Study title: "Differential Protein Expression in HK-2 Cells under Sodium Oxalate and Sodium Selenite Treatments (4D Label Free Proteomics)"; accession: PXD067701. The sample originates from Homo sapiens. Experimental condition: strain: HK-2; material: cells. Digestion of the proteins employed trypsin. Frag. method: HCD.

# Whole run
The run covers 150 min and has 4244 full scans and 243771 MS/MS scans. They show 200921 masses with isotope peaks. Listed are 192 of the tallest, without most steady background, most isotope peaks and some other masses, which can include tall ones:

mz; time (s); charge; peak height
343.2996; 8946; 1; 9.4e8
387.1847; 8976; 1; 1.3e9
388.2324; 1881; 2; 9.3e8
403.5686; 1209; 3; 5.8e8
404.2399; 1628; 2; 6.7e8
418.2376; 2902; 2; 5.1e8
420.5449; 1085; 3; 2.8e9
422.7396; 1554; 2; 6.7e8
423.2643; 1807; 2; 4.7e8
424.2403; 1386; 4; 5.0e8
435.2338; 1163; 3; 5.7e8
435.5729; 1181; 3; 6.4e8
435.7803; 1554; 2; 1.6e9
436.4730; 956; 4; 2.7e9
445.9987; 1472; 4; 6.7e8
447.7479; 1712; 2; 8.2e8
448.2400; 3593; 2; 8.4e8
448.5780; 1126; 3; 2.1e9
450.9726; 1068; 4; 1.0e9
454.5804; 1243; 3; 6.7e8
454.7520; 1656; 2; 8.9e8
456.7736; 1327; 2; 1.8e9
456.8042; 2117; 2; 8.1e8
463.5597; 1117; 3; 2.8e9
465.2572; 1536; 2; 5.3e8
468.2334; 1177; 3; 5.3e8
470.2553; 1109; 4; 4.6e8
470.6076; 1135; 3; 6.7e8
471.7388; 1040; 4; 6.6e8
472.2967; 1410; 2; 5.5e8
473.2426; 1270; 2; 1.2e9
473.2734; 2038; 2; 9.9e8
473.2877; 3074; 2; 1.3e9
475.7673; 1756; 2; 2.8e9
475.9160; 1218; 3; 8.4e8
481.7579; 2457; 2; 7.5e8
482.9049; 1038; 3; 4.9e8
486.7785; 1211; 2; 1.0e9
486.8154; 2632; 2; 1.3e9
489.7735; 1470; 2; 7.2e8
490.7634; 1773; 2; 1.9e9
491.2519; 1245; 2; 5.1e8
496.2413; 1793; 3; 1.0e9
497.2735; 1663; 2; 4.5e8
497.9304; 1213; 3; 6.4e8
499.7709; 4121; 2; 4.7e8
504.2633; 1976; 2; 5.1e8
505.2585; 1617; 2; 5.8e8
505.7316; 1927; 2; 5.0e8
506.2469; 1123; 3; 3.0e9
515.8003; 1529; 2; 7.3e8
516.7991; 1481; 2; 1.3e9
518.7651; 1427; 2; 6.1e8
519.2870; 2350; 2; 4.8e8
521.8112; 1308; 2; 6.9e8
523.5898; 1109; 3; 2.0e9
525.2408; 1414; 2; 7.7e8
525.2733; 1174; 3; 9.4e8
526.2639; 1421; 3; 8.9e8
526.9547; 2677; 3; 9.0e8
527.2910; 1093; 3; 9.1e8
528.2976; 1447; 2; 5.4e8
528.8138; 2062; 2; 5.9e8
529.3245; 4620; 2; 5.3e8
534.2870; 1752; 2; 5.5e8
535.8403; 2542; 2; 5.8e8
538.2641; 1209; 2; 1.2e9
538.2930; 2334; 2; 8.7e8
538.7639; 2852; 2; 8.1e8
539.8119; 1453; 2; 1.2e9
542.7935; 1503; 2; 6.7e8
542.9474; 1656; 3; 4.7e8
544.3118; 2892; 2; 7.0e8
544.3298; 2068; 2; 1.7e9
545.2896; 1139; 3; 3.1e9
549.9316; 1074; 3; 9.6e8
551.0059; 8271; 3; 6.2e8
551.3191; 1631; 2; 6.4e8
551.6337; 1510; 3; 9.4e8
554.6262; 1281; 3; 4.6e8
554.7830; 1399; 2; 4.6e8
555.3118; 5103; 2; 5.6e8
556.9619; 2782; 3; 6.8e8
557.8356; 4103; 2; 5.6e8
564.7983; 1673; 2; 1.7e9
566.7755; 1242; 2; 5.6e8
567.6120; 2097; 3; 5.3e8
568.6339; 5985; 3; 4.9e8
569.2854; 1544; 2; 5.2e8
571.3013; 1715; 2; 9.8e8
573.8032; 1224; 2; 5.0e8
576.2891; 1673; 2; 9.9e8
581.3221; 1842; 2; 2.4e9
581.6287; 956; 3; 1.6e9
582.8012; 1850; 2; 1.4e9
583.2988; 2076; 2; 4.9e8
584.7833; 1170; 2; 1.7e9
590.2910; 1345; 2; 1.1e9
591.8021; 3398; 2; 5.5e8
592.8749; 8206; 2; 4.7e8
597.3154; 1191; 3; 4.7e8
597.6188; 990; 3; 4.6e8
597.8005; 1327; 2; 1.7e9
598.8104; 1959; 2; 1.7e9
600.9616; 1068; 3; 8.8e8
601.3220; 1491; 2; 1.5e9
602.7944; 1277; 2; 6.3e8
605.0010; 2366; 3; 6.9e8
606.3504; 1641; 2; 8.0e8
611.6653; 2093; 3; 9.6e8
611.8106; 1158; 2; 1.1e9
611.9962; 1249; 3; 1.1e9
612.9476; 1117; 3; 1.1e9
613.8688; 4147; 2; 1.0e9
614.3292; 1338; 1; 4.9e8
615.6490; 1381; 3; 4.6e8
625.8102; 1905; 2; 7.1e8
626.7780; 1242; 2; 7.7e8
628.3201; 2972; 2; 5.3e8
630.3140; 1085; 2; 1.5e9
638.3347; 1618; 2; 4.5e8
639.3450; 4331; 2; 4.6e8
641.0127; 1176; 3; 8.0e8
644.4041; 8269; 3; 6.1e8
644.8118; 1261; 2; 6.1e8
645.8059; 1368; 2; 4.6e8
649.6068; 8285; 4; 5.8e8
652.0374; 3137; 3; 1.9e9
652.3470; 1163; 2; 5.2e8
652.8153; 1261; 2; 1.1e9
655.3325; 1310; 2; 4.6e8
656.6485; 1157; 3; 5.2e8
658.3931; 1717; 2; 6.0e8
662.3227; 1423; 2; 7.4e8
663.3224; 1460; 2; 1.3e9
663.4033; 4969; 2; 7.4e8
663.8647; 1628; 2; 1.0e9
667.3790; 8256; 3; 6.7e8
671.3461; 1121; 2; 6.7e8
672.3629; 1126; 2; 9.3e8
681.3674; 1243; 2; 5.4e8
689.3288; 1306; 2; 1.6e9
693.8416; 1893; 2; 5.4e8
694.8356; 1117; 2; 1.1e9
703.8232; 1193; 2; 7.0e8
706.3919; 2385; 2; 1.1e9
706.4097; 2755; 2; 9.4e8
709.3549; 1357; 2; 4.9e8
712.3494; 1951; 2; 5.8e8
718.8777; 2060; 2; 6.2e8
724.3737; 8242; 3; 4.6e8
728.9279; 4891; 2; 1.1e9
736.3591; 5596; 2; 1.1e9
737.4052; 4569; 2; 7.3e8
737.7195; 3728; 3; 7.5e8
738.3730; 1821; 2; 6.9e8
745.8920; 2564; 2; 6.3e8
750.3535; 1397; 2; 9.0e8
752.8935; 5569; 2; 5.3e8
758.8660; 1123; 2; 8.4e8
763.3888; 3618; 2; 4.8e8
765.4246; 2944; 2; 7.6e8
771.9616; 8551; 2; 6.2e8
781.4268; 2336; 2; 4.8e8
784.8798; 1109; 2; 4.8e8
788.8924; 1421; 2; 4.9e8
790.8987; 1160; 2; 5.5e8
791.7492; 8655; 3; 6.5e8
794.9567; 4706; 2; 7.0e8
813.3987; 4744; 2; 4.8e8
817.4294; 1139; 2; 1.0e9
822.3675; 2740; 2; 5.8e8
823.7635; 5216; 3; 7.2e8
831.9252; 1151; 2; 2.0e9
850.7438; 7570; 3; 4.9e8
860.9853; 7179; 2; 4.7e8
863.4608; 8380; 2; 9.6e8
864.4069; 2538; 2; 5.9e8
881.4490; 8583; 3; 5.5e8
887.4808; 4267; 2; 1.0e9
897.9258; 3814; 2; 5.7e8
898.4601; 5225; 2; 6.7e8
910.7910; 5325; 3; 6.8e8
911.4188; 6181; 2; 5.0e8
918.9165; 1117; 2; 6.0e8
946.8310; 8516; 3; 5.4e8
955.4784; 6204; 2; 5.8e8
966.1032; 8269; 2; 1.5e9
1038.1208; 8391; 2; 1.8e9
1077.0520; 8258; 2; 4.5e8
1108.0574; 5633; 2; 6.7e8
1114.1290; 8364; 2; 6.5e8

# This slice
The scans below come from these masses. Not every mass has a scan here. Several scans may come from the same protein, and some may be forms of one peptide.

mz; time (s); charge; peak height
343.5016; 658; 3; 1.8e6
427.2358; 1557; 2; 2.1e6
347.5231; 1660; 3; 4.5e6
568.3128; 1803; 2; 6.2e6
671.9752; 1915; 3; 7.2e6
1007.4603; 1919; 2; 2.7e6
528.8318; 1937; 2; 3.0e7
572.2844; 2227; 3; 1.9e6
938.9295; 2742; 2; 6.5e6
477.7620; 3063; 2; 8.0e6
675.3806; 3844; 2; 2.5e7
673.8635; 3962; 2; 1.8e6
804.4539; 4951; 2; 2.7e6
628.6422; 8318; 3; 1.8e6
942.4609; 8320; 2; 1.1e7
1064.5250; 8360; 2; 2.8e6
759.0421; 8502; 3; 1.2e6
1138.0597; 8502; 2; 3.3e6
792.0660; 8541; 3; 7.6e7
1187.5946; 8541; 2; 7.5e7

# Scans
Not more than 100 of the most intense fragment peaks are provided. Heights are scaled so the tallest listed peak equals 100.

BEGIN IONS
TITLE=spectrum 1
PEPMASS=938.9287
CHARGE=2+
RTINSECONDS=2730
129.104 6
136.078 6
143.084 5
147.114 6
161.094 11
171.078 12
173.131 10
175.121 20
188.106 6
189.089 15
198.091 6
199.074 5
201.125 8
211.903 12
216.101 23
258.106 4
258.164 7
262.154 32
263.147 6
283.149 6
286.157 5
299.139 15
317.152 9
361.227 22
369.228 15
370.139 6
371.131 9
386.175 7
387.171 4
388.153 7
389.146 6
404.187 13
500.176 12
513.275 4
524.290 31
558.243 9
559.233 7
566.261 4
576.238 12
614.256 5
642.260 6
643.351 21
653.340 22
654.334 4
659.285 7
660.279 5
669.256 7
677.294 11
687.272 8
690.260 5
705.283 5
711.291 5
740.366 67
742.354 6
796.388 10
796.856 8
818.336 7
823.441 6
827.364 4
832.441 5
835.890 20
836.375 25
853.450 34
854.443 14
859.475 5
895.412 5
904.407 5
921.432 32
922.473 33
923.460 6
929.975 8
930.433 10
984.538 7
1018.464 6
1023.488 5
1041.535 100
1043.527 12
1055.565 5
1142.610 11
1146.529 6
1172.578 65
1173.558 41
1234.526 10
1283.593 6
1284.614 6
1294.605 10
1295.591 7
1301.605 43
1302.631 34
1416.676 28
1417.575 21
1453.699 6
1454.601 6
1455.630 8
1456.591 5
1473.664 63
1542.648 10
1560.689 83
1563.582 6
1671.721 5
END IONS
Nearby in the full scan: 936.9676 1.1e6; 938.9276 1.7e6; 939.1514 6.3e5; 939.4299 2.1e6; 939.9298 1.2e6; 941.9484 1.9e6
Matched peaks: 136.078 imm Y | 161.094 a2 | 171.078 b2-18 | 173.131 internal-SL-28 | 175.121 y1 | 188.106 internal-SQ-28 | 189.089 b2 | 198.091 internal-SQ-18 | 201.125 internal-SL | 216.101 internal-SQ | 262.154 y2 | 299.139 b3-18 | 317.152 b3 | 361.227 y3 | 386.175 b4-18 | 388.153 internal-QSGD | 404.187 b4 | 524.290 y4 | 576.238 b6 | 653.340 y5 | 687.272 b7-18 | 705.283 b7 | 740.366 y6 | 835.890 y15-18(2+) | 836.375 y15-17(2+) | 853.450 y7 | 922.473 y8-18 | 923.460 y8-17 | 1041.535 y9 | 1172.578 y10 | 1283.593 y11-18 | 1301.605 y11 | 1473.664 y13 | 1560.689 y14 | 1671.721 y15-17
Candidate: TSQSGDEMTSLSEYVSR (0.99)

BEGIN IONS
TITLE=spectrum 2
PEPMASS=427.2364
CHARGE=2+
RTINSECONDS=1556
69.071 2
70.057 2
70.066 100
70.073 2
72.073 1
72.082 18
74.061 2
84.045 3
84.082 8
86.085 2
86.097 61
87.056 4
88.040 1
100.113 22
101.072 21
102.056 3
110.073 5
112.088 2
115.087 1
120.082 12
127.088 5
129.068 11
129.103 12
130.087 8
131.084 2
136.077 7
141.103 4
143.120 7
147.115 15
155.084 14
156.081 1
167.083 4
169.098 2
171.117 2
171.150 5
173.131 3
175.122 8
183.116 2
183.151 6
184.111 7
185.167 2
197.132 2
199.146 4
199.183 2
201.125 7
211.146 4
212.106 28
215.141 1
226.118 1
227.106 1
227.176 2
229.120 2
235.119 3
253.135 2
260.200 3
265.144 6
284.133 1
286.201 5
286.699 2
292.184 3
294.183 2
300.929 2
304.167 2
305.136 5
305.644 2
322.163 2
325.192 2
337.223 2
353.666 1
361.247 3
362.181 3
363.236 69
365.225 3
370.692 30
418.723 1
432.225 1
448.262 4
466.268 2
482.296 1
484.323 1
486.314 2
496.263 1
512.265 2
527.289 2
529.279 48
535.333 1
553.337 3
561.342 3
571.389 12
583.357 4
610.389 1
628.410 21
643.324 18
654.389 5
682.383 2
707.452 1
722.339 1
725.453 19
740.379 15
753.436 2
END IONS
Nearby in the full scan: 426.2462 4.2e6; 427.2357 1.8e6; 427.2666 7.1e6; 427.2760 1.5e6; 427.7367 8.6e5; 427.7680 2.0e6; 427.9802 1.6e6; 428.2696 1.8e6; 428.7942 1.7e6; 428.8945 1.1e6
Matched peaks: 70.066 imm P | 84.045 imm E-18 | 86.097 imm L/I | 87.056 imm N | 101.072 imm Q | 102.056 imm E | 112.088 imm R-17 | 175.122 y1 | 183.151 a2 | 211.146 b2 | 265.144 y4(2+) | 304.167 y2 | 322.163 y5(2+) | 325.192 b3 | 362.181 y6-17(2+) | 370.692 y6(2+) | 418.723 precursor-17(2+) | 432.225 y3 | 529.279 y4 | 643.324 y5 | 740.379 y6
Candidate: IPNPQER (0.98)

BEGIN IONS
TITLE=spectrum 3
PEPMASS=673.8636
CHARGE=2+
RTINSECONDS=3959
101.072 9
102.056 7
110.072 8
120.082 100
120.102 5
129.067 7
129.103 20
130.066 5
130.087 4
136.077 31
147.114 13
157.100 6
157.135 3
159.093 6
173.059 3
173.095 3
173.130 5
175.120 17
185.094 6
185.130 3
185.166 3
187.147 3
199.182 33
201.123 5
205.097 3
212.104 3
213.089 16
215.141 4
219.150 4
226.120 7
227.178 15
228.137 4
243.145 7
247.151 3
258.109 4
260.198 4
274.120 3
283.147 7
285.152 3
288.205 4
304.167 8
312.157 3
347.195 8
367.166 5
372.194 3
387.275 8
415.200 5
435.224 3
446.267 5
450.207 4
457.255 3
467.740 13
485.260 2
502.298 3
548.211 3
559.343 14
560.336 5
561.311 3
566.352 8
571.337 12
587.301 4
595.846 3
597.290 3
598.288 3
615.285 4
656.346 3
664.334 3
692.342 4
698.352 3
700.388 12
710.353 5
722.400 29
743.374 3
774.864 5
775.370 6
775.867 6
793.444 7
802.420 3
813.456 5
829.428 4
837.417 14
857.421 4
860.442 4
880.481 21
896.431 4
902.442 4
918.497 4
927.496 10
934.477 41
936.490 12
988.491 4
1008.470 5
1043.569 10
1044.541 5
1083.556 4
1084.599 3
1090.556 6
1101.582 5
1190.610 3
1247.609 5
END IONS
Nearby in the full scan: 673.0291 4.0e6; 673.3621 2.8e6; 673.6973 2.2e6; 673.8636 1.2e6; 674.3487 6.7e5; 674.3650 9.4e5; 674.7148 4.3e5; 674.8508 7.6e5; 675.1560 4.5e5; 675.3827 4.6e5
Matched peaks: 102.056 imm E | 120.082 imm F | 129.103 a2 | 130.087 y1-17 | 136.077 imm Y | 147.114 y1 | 157.100 b2 | 304.167 b3 | 347.195 y3 | 435.224 internal-SAYL | 446.267 y4 | 559.343 y5 | 587.301 y10-17(2+) | 722.400 y6 | 793.444 y7 | 880.481 y8 | 1190.610 y10 | 1247.609 y11
Candidate: VGFYSAYLVAEK (0.99)

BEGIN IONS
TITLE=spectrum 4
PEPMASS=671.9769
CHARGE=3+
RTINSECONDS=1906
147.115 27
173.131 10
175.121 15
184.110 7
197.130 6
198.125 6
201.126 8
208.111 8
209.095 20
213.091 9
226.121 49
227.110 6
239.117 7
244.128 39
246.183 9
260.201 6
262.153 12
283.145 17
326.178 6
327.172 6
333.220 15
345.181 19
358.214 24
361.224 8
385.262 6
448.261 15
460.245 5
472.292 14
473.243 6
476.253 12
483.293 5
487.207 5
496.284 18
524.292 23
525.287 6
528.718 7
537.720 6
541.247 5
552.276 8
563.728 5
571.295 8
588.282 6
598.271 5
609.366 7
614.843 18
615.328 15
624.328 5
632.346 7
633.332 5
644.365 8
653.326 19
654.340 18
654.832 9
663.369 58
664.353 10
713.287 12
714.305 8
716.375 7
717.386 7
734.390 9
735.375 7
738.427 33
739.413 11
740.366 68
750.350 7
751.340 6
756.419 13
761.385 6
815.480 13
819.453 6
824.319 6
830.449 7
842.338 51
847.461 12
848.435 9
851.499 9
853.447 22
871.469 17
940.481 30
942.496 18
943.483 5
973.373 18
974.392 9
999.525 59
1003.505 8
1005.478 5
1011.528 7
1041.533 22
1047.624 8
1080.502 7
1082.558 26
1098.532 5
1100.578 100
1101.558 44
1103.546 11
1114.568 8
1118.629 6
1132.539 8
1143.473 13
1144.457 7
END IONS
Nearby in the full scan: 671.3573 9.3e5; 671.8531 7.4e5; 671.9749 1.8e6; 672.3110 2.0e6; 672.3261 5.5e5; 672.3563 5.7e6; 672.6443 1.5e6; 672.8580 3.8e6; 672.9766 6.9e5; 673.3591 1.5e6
Relative to scan 1, this peptide measures about 137.07 Da heavier. Recurring here: that scan's y1, y2, y3, y4, y5, y6, y7 and y9. Shifted by that mass: that scan's b4 to 541.247 (b5 here), b6 to 713.287 (b7 here), b7 to 842.338 (b8 here).
Matched peaks: 175.121 y1 | 239.117 b2 | 262.153 y2 | 327.172 y5(2+) | 361.224 y3 | 524.292 y4 | 528.718 b10-18(2+) | 537.720 b10(2+) | 541.247 b5 | 598.271 b6 | 653.326 y5 | 713.287 b7 | 740.366 y6 | 824.319 b8-18 | 842.338 b8 | 853.447 y7 | 940.481 y8 | 973.373 b9 | 1041.533 y9 | 1143.473 b11-18 | 1144.457 b11-17
Candidate: HTSQSGDEMTSLSEYVSR (0.99)

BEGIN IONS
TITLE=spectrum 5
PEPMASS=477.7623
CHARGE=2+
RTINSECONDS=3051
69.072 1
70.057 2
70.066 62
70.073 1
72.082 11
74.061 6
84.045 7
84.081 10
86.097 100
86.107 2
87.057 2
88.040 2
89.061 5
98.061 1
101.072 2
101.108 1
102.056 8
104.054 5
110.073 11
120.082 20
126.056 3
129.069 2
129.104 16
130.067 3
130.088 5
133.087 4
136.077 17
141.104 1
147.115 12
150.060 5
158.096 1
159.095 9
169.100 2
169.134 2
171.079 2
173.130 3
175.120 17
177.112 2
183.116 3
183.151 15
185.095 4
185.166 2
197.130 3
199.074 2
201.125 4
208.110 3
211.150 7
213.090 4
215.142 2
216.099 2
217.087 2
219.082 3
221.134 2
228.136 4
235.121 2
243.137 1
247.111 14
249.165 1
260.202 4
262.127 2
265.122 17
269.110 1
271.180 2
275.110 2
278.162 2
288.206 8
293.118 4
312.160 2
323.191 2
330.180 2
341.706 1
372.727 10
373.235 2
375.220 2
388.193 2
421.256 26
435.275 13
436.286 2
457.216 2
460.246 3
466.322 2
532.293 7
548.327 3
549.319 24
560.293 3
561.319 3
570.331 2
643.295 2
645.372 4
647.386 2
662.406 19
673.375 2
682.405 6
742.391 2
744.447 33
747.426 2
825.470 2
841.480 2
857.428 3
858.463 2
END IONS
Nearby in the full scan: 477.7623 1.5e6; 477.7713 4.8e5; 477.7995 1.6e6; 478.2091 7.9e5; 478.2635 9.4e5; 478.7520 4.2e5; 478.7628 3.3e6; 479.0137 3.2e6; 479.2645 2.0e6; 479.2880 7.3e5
Matched peaks: 84.045 imm E-18 | 86.097 imm L/I | 87.057 imm N | 102.056 a1 | 120.082 imm F | 136.077 imm Y | 158.096 y1-17 | 175.120 y1 | 265.122 a2 | 271.180 y2-17 | 288.206 y2 | 293.118 b2 | 323.191 y5-17(2+) | 388.193 b3-18 | 435.275 y3 | 532.293 y4-17 | 549.319 y4 | 645.372 y5-17 | 662.406 y5 | 825.470 y6
Candidate: EYLNFIR (0.99)

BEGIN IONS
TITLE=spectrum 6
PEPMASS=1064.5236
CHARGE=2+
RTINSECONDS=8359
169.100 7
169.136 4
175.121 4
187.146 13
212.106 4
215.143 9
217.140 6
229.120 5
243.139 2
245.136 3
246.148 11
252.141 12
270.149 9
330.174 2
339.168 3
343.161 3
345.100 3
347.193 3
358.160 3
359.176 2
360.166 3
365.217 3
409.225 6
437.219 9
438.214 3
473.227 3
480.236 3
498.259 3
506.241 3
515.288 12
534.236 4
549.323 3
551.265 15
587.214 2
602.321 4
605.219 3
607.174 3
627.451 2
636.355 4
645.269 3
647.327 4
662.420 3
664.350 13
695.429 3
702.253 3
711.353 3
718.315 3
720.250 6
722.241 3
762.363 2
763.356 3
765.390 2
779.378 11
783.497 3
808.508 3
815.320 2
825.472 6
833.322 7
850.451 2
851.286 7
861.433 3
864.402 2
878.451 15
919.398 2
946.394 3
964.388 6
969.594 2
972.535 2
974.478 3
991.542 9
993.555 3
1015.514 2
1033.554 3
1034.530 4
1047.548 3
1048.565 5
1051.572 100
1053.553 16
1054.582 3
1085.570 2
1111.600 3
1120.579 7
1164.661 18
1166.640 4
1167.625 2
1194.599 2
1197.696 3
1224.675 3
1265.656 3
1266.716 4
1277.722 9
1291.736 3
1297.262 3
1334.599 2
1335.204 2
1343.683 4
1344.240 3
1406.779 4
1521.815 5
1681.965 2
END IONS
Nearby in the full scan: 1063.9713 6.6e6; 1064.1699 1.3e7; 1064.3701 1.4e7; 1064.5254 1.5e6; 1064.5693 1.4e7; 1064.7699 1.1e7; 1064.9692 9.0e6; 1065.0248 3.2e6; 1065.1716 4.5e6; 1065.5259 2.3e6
Against scan 5, this peptide measures about 1173.52 Da heavier. Recurring here: that scan's y1, y4, y5 and y6.
Matched peaks: 175.121 y1 | 217.140 a2 | 245.136 b2 | 360.166 b3 | 549.323 y4 | 662.420 y5 | 825.472 y6 | 851.286 b7 | 946.394 b8-18 | 964.388 b8 | 1033.554 y8-18 | 1034.530 y8-17 | 1051.572 y8 | 1164.661 y9 | 1277.722 y10 | 1406.779 y11 | 1521.815 y12
Candidate: IMDSC[+57.0215]DELIPEYLNFIR (0.99)

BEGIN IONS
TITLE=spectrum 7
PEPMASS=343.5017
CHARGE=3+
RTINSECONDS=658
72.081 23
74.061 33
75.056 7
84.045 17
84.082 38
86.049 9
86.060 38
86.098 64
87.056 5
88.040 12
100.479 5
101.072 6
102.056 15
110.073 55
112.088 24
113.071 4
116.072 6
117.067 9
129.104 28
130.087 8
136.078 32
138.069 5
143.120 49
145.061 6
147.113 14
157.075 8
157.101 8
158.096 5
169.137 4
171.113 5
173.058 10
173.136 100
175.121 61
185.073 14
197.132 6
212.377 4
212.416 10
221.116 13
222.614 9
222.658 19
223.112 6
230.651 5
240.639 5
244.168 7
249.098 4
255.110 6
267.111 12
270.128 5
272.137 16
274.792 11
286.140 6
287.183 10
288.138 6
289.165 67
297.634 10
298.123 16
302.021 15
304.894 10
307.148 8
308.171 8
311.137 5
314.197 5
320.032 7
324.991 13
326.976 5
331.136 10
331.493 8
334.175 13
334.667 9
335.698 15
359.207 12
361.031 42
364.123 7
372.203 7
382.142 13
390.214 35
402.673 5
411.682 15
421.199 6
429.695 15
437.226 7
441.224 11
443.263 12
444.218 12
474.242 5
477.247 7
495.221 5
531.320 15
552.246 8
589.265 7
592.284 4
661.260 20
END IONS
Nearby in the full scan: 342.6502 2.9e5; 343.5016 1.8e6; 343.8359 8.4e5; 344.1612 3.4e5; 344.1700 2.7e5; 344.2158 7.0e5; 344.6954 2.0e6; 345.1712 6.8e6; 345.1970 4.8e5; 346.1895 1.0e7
Matched peaks: 74.061 imm T | 84.045 imm E-18 | 86.098 imm L/I | 87.056 imm N | 88.040 imm D | 102.056 imm E | 110.073 imm H | 112.088 imm R-17 | 143.120 a2 | 158.096 y1-17 | 171.113 b2 | 175.121 y1 | 272.137 y2-17 | 289.165 y2 | 308.171 b3 | 311.137 b6-18(2+) | 372.203 y3-18 | 382.142 internal-HED | 390.214 y3 | 429.695 y7(2+) | 477.247 y4 | 552.246 b5
Candidate: GIHEDSTNR (0.99)

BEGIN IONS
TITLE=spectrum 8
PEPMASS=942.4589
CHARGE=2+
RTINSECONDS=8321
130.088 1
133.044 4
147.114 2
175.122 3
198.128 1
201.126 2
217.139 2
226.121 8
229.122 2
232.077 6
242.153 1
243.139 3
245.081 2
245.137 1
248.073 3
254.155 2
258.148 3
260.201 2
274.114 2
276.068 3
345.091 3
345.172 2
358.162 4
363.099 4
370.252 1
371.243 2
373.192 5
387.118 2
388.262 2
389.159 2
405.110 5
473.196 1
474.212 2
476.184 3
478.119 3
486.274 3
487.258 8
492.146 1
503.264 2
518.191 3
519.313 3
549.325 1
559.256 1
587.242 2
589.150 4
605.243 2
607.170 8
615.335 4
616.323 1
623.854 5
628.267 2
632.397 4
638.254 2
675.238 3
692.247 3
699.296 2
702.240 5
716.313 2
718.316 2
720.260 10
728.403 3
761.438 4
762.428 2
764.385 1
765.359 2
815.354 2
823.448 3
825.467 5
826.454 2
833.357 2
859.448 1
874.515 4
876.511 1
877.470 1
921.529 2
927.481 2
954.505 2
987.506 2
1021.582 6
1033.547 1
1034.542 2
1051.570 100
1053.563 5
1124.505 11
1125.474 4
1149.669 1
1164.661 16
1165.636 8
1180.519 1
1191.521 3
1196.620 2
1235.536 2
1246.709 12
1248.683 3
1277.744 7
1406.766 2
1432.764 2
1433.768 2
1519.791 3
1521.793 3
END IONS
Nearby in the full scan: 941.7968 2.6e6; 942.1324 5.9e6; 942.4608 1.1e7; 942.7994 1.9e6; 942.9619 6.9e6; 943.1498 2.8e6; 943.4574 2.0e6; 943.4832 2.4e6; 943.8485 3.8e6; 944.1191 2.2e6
Relative to scan 6, the neutral mass is about 244.13 Da lighter. Shared peaks include scan 6's y1, y4, y6, y8, y9, y10, y11 and y12. Moved by the same mass: that scan's b7 to 607.170 (b5 here), b8 to 720.260 (b6 here).
Matched peaks: 133.044 imm C(cam) | 175.122 y1 | 248.073 internal-SC[+57.0215] | 276.068 internal-C[+57.0215]D | 345.091 b3-18 | 358.162 internal-DEL | 363.099 b3 | 405.110 internal-C[+57.0215]DE | 478.119 b4 | 492.146 internal-SC[+57.0215]DE | 518.191 internal-C[+57.0215]DEL | 549.325 y4 | 589.150 b5-18 | 607.170 b5 | 702.240 b6-18 | 720.260 b6 | 825.467 y6 | 833.357 b7 | 954.505 y7 | 1033.547 y8-18 | 1034.542 y8-17 | 1051.570 y8 | 1164.661 y9 | 1277.744 y10 | 1406.766 y11 | 1521.793 y12
Candidate: DSC[+57.0215]DELIPEYLNFIR (0.99)

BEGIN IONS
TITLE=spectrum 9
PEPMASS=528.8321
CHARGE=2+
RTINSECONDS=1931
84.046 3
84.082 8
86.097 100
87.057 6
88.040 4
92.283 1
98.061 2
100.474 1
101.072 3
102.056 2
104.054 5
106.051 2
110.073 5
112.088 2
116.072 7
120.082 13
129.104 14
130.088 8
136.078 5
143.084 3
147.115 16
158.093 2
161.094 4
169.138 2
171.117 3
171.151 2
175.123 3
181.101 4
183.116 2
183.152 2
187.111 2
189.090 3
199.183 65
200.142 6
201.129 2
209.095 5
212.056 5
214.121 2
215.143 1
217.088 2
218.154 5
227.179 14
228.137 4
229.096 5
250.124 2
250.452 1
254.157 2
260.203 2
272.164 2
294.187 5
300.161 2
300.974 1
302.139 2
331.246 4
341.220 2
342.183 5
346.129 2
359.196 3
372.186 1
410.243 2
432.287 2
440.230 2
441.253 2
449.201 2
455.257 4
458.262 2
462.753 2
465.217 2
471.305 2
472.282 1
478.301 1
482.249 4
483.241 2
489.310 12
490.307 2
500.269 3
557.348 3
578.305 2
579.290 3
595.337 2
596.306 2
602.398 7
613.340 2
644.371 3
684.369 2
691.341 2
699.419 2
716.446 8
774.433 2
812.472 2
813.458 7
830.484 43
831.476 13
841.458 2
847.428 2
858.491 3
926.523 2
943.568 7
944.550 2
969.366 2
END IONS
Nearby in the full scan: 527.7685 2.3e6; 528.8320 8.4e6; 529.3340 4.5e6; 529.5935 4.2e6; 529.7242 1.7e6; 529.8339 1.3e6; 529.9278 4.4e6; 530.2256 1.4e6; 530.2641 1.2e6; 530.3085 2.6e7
Matched peaks: 84.082 imm K-17 | 86.097 imm L/I | 87.057 imm N | 129.104 y1-18 | 130.088 y1-17 | 147.115 y1 | 171.117 internal-LG | 199.183 a2 | 200.142 y2-18 | 201.129 y2-17 | 215.143 internal-TI | 218.154 y2 | 227.179 b2 | 228.137 internal-IN | 229.096 internal-NN | 272.164 internal-LGT | 341.220 b3 | 342.183 internal-INN | 432.287 y4 | 455.257 b4 | 471.305 y5-18 | 472.282 y9(2+) | 489.310 y5 | 602.398 y6 | 699.419 y7-17 | 716.446 y7 | 812.472 y8-18 | 813.458 y8-17 | 830.484 y8 | 943.568 y9
Candidate: LINNLGTIAK (0.99)

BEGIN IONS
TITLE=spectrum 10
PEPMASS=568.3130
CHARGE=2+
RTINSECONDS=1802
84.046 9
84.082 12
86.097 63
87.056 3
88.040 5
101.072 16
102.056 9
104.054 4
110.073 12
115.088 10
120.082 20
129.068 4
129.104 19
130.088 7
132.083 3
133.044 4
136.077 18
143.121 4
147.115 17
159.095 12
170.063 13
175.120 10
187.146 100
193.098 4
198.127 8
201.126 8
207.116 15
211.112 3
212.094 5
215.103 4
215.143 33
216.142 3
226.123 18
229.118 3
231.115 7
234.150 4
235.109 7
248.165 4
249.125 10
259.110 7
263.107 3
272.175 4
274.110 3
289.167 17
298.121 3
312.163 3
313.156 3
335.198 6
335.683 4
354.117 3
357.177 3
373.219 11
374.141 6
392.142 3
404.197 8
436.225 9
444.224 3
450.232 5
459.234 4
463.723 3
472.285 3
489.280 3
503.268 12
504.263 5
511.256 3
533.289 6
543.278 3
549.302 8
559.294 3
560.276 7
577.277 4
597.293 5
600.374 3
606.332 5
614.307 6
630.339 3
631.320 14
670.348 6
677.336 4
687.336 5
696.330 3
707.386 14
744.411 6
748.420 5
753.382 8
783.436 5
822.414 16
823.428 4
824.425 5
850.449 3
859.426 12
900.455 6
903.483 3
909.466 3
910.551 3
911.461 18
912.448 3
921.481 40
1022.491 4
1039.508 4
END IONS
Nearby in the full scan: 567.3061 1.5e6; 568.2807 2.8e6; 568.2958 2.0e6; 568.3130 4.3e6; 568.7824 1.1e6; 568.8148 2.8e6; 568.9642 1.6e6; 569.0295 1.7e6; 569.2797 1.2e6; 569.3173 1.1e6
Matched peaks: 84.082 imm K-17 | 86.097 imm L/I | 88.040 imm D | 104.054 imm M | 129.104 y1-18 | 130.088 y1-17 | 147.115 y1 | 187.146 a2 | 215.143 b2 | 248.165 y2 | 436.225 y4 | 606.332 y6 | 707.386 y7 | 822.414 y8 | 903.483 y9-18 | 921.481 y9
Candidate: TIVDTGIGMTK (0.50); or TLVDTGIGMTK (0.50)

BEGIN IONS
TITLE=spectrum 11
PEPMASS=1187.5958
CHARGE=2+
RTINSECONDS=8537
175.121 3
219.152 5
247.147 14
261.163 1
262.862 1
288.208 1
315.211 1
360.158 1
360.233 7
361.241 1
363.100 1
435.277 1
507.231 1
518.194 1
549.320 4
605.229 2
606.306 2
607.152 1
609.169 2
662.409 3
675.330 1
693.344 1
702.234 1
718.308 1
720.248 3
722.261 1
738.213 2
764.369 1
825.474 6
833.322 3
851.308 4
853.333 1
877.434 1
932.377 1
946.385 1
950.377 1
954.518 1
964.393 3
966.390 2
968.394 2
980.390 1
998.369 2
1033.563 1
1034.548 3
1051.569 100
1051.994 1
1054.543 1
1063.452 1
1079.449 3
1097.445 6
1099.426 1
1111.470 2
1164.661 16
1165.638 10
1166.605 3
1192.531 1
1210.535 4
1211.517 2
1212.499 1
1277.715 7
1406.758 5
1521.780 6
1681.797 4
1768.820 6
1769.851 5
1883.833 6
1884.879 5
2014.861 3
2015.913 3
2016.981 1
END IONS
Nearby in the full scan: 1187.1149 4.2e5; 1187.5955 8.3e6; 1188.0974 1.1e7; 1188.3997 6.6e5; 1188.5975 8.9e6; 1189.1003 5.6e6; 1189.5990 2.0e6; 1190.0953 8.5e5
Against scan 6, the neutral mass is about 246.14 Da heavier. Shared peaks include scan 6's y1, y4, y5, y6, y8 and y9. Shifted by that mass: that scan's b3 to 606.306 (b5 here), b7 to 1097.445 (b9 here), b8 to 1210.535 (b10 here).
Matched peaks: 175.121 y1 | 219.152 a2 | 247.147 b2 | 261.163 internal-FI | 288.208 y2 | 360.233 b3 | 363.100 internal-DSC[+57.0215] | 435.277 y3 | 507.231 internal-FIMD | 549.320 y4 | 606.306 b5 | 662.409 y5 | 675.330 b6-18 | 693.344 b6 | 764.369 internal-PEYLNF | 825.474 y6 | 950.377 b8-18 | 954.518 y7 | 968.394 b8 | 1033.563 y8-18 | 1034.548 y8-17 | 1051.569 y8 | 1079.449 b9-18 | 1097.445 b9 | 1164.661 y9 | 1192.531 b10-18 | 1210.535 b10
Candidate: VFIMDSC[+57.0215]DELIPEYLNFIR (0.99)

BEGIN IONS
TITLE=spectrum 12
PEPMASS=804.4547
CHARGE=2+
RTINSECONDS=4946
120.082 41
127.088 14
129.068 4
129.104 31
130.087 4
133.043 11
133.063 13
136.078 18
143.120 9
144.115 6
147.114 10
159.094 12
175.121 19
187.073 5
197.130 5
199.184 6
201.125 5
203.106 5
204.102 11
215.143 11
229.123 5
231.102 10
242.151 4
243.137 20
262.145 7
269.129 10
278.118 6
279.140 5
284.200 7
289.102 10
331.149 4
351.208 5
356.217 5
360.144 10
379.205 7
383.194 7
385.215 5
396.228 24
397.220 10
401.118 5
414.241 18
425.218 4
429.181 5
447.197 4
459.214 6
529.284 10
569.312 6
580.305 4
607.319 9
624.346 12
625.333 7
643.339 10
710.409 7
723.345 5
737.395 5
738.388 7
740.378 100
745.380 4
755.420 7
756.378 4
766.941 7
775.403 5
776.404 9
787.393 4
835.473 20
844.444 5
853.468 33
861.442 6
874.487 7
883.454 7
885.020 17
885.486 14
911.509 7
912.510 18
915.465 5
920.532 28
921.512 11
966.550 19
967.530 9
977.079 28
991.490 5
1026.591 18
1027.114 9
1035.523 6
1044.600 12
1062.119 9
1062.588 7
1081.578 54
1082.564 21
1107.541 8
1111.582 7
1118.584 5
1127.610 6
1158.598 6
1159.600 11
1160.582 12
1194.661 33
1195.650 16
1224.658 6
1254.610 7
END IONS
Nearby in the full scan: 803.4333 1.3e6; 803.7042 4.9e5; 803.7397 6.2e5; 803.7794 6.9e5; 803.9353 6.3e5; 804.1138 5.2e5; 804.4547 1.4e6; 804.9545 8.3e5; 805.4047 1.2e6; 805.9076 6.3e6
Relative to scan 2, this peptide measures about 754.44 Da heavier. Recurring here: that scan's y1, y4 and y6.
Matched peaks: 175.121 y1 | 215.143 a2 | 243.137 b2 | 396.228 b3-18 | 414.241 b3 | 529.284 y4 | 624.346 b5-18 | 625.333 b5-17 | 723.345 y6-17 | 740.378 y6 | 853.468 y7 | 966.550 y8 | 1062.588 b9-17 | 1081.578 y9 | 1194.661 y10
Candidate: ELK[+43.0058]IDIIPNPQER (0.90)

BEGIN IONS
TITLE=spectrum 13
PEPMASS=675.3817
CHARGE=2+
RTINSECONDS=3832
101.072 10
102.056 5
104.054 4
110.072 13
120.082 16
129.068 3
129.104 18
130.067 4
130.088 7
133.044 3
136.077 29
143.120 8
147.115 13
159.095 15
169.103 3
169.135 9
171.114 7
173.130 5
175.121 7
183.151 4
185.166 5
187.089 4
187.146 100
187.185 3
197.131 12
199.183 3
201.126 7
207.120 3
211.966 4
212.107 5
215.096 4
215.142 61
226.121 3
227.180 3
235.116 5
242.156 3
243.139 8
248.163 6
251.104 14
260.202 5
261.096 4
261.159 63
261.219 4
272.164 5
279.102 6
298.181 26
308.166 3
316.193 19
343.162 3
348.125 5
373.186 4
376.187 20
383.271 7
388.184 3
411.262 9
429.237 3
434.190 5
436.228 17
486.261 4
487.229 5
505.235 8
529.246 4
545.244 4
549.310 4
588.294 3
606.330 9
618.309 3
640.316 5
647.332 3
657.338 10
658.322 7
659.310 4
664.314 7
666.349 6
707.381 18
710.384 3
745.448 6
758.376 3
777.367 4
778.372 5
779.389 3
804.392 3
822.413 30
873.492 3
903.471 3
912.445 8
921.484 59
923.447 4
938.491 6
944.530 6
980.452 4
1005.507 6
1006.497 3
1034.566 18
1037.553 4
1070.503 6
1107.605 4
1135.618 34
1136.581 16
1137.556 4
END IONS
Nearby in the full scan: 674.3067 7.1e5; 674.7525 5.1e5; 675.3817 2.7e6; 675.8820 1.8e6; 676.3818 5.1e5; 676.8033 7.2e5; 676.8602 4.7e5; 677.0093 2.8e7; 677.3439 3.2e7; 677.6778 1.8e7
Matched peaks: 104.054 imm M | 129.104 y1-18 | 130.088 y1-17 | 143.120 internal-GI-28 | 147.115 y1 | 171.114 internal-GI | 187.146 a2 | 197.131 b2-18 | 215.142 b2 | 248.163 y2 | 272.164 internal-TGI | 298.181 b3-18 | 316.193 b3 | 411.262 b4-18 | 429.237 internal-TIVD | 436.228 y4 | 549.310 y5 | 606.330 y6 | 707.381 y7 | 804.392 y8-18 | 822.413 y8 | 903.471 y9-18 | 921.484 y9 | 1034.566 y10 | 1135.618 y11
Candidate: TLTIVDTGIGMTK (0.50); or TLTLVDTGIGMTK (0.50)

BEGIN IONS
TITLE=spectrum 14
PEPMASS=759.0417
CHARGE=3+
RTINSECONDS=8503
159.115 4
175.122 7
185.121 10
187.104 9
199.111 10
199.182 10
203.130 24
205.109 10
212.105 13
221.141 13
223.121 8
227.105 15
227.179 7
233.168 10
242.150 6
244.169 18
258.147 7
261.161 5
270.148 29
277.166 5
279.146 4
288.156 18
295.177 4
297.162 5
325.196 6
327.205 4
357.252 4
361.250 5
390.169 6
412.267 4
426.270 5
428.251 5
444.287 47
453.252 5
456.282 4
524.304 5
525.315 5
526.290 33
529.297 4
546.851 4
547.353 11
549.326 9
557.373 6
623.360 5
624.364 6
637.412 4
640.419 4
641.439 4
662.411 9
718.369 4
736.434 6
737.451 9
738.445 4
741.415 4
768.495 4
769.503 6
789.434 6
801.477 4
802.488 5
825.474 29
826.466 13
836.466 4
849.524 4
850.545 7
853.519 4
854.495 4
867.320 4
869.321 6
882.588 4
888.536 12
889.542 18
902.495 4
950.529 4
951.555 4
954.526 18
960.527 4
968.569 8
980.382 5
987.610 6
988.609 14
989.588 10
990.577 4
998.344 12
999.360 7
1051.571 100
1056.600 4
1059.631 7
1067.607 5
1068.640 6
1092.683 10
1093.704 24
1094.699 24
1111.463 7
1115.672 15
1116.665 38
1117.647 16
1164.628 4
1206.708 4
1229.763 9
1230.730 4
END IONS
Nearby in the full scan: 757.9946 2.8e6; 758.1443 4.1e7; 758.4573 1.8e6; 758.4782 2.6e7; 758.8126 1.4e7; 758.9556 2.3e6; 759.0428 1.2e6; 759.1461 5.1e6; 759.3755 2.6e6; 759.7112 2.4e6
Against scan 11, this peptide measures about 99.07 Da lighter. Recurring here: that scan's y1, y4, y5, y6, y7 and y8. Moved by the same mass: scan 11's b3 to 261.161 (b2 here), b8 to 869.321 (b7 here), b10 to 1111.463 (b9 here).
Matched peaks: 175.122 y1 | 233.168 a2 | 261.161 b2 | 390.169 internal-PEY | 526.290 y8(2+) | 549.326 y4 | 662.411 y5 | 825.474 y6 | 869.321 b7 | 954.526 y7 | 1051.571 y8 | 1111.463 b9 | 1164.628 y9
Candidate: FIMDSC[+57.0215]DELIPEYLNFIR (0.90)

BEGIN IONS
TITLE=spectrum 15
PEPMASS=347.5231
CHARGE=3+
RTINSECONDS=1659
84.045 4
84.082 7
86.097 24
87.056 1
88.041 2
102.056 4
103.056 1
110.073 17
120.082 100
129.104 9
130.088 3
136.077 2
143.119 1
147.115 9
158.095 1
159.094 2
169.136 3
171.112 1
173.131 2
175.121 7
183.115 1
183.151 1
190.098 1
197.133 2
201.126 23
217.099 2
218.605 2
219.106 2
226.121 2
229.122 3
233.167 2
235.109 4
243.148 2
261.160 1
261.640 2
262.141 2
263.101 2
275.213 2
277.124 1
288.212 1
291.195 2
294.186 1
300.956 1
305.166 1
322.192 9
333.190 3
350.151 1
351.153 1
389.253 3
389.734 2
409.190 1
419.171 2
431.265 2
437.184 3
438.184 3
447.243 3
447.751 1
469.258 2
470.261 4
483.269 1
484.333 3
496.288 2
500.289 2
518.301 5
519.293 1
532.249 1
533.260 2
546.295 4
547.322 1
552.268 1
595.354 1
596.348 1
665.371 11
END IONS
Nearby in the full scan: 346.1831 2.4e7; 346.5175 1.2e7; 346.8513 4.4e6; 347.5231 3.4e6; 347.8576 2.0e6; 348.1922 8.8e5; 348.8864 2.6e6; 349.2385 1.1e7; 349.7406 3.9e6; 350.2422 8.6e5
Matched peaks: 84.045 imm E-18 | 84.082 imm K-17 | 86.097 imm L/I | 87.056 imm N | 88.041 imm D | 102.056 imm E | 120.082 imm F | 129.104 y1-18 | 130.088 y1-17 | 147.115 y1 | 201.126 internal-DL-28 | 229.122 internal-DL | 235.109 a2 | 243.148 internal-NK | 263.101 b2 | 275.213 y2 | 277.124 internal-FE | 333.190 y5(2+) | 389.253 y3 | 389.734 y6(2+) | 447.243 y7(2+) | 500.289 y4-18 | 518.301 y4 | 665.371 y5
Candidate: FDLFENKK (0.99)

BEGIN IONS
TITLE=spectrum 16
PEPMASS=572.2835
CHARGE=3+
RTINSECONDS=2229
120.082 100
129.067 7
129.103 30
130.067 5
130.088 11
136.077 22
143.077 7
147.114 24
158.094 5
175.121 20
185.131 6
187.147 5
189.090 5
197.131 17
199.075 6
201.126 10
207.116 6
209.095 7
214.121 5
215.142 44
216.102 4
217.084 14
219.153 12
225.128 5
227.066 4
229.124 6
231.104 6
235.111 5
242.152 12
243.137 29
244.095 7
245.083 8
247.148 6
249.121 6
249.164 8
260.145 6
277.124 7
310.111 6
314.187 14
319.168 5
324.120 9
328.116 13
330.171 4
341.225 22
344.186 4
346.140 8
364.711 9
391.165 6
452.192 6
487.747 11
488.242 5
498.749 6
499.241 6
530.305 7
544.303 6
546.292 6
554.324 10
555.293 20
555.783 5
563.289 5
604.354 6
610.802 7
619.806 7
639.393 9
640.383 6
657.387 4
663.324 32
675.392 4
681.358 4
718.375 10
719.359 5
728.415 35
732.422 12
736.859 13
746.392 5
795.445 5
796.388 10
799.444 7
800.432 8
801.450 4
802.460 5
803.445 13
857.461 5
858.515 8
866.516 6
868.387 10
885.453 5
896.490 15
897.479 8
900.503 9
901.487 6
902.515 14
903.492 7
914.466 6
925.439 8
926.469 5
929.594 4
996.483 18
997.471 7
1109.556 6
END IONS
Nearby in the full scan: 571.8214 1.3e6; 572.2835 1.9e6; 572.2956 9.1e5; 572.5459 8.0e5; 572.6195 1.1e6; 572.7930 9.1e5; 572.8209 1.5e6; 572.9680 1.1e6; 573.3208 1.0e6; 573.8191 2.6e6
Matched peaks: 120.082 imm F | 129.103 y1-18 | 130.088 y1-17 | 136.077 imm Y | 147.114 y1 | 215.142 a2 | 225.128 b2-18 | 243.137 b2 | 330.171 internal-SEL | 498.749 y8(2+) | 610.802 y10-18(2+) | 619.806 y10(2+) | 663.324 y11(2+) | 681.358 y5 | 736.859 y12(2+) | 796.388 y6 | 925.439 y7 | 996.483 y8 | 1109.556 y9
Candidate: ELFSELAEDKENYK (0.99)

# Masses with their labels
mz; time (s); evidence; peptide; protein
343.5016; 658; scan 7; GIHEDSTNR; HSP90AB1
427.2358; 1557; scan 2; IPNPQER; HSP90AB1 (or a close relative)
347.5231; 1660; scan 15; FDLFENKK; HSP90AB1 (or a close relative)
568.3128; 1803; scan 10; TIVDTGIGMTK (I or L uncertain); HSP90AB1 (or a close relative)
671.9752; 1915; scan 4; HTSQSGDEMTSLSEYVSR; HSP90AB1
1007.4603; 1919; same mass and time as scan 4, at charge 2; HTSQSGDEMTSLSEYVSR; HSP90AB1
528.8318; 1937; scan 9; LINNLGTIAK; HSP90AB1 (or a close relative)
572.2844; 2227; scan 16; ELFSELAEDKENYK; HSP90AB1
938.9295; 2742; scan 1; TSQSGDEMTSLSEYVSR; HSP90AB1
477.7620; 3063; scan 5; EYLNFIR; HSP90AB1 (or a close relative)
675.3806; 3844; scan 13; TLTIVDTGIGMTK (I or L uncertain); HSP90AB1 (or a close relative)
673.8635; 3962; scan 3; VGFYSAYLVAEK; HSP90AB1 (or a close relative)
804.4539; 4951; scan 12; ELK[+43.0058]IDIIPNPQER; HSP90AB1 (or a close relative)
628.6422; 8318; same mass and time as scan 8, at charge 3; DSC[+57.0215]DELIPEYLNFIR; HSP90AB1
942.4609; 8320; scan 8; DSC[+57.0215]DELIPEYLNFIR; HSP90AB1
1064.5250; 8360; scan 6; IMDSC[+57.0215]DELIPEYLNFIR; HSP90AB1
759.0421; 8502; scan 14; FIMDSC[+57.0215]DELIPEYLNFIR; HSP90AB1
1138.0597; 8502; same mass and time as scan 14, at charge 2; FIMDSC[+57.0215]DELIPEYLNFIR; HSP90AB1
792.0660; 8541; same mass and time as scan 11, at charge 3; VFIMDSC[+57.0215]DELIPEYLNFIR; HSP90AB1
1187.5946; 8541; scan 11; VFIMDSC[+57.0215]DELIPEYLNFIR; HSP90AB1

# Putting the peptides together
- Scans 1, 2, 3, 4, 5, 6, 7, 8, 9, 10, 11, 12, 13, 14, 15 and 16: 16 peptides of Heat shock protein HSP 90-beta (HSP90AB1, P08238). These scans cover residues 70-95, 98-107, 131-142, 341-348, 360-378, 414-427, 440-448 and 458-475 of its 724 residues. 8 of the peptides could also come from a close relative.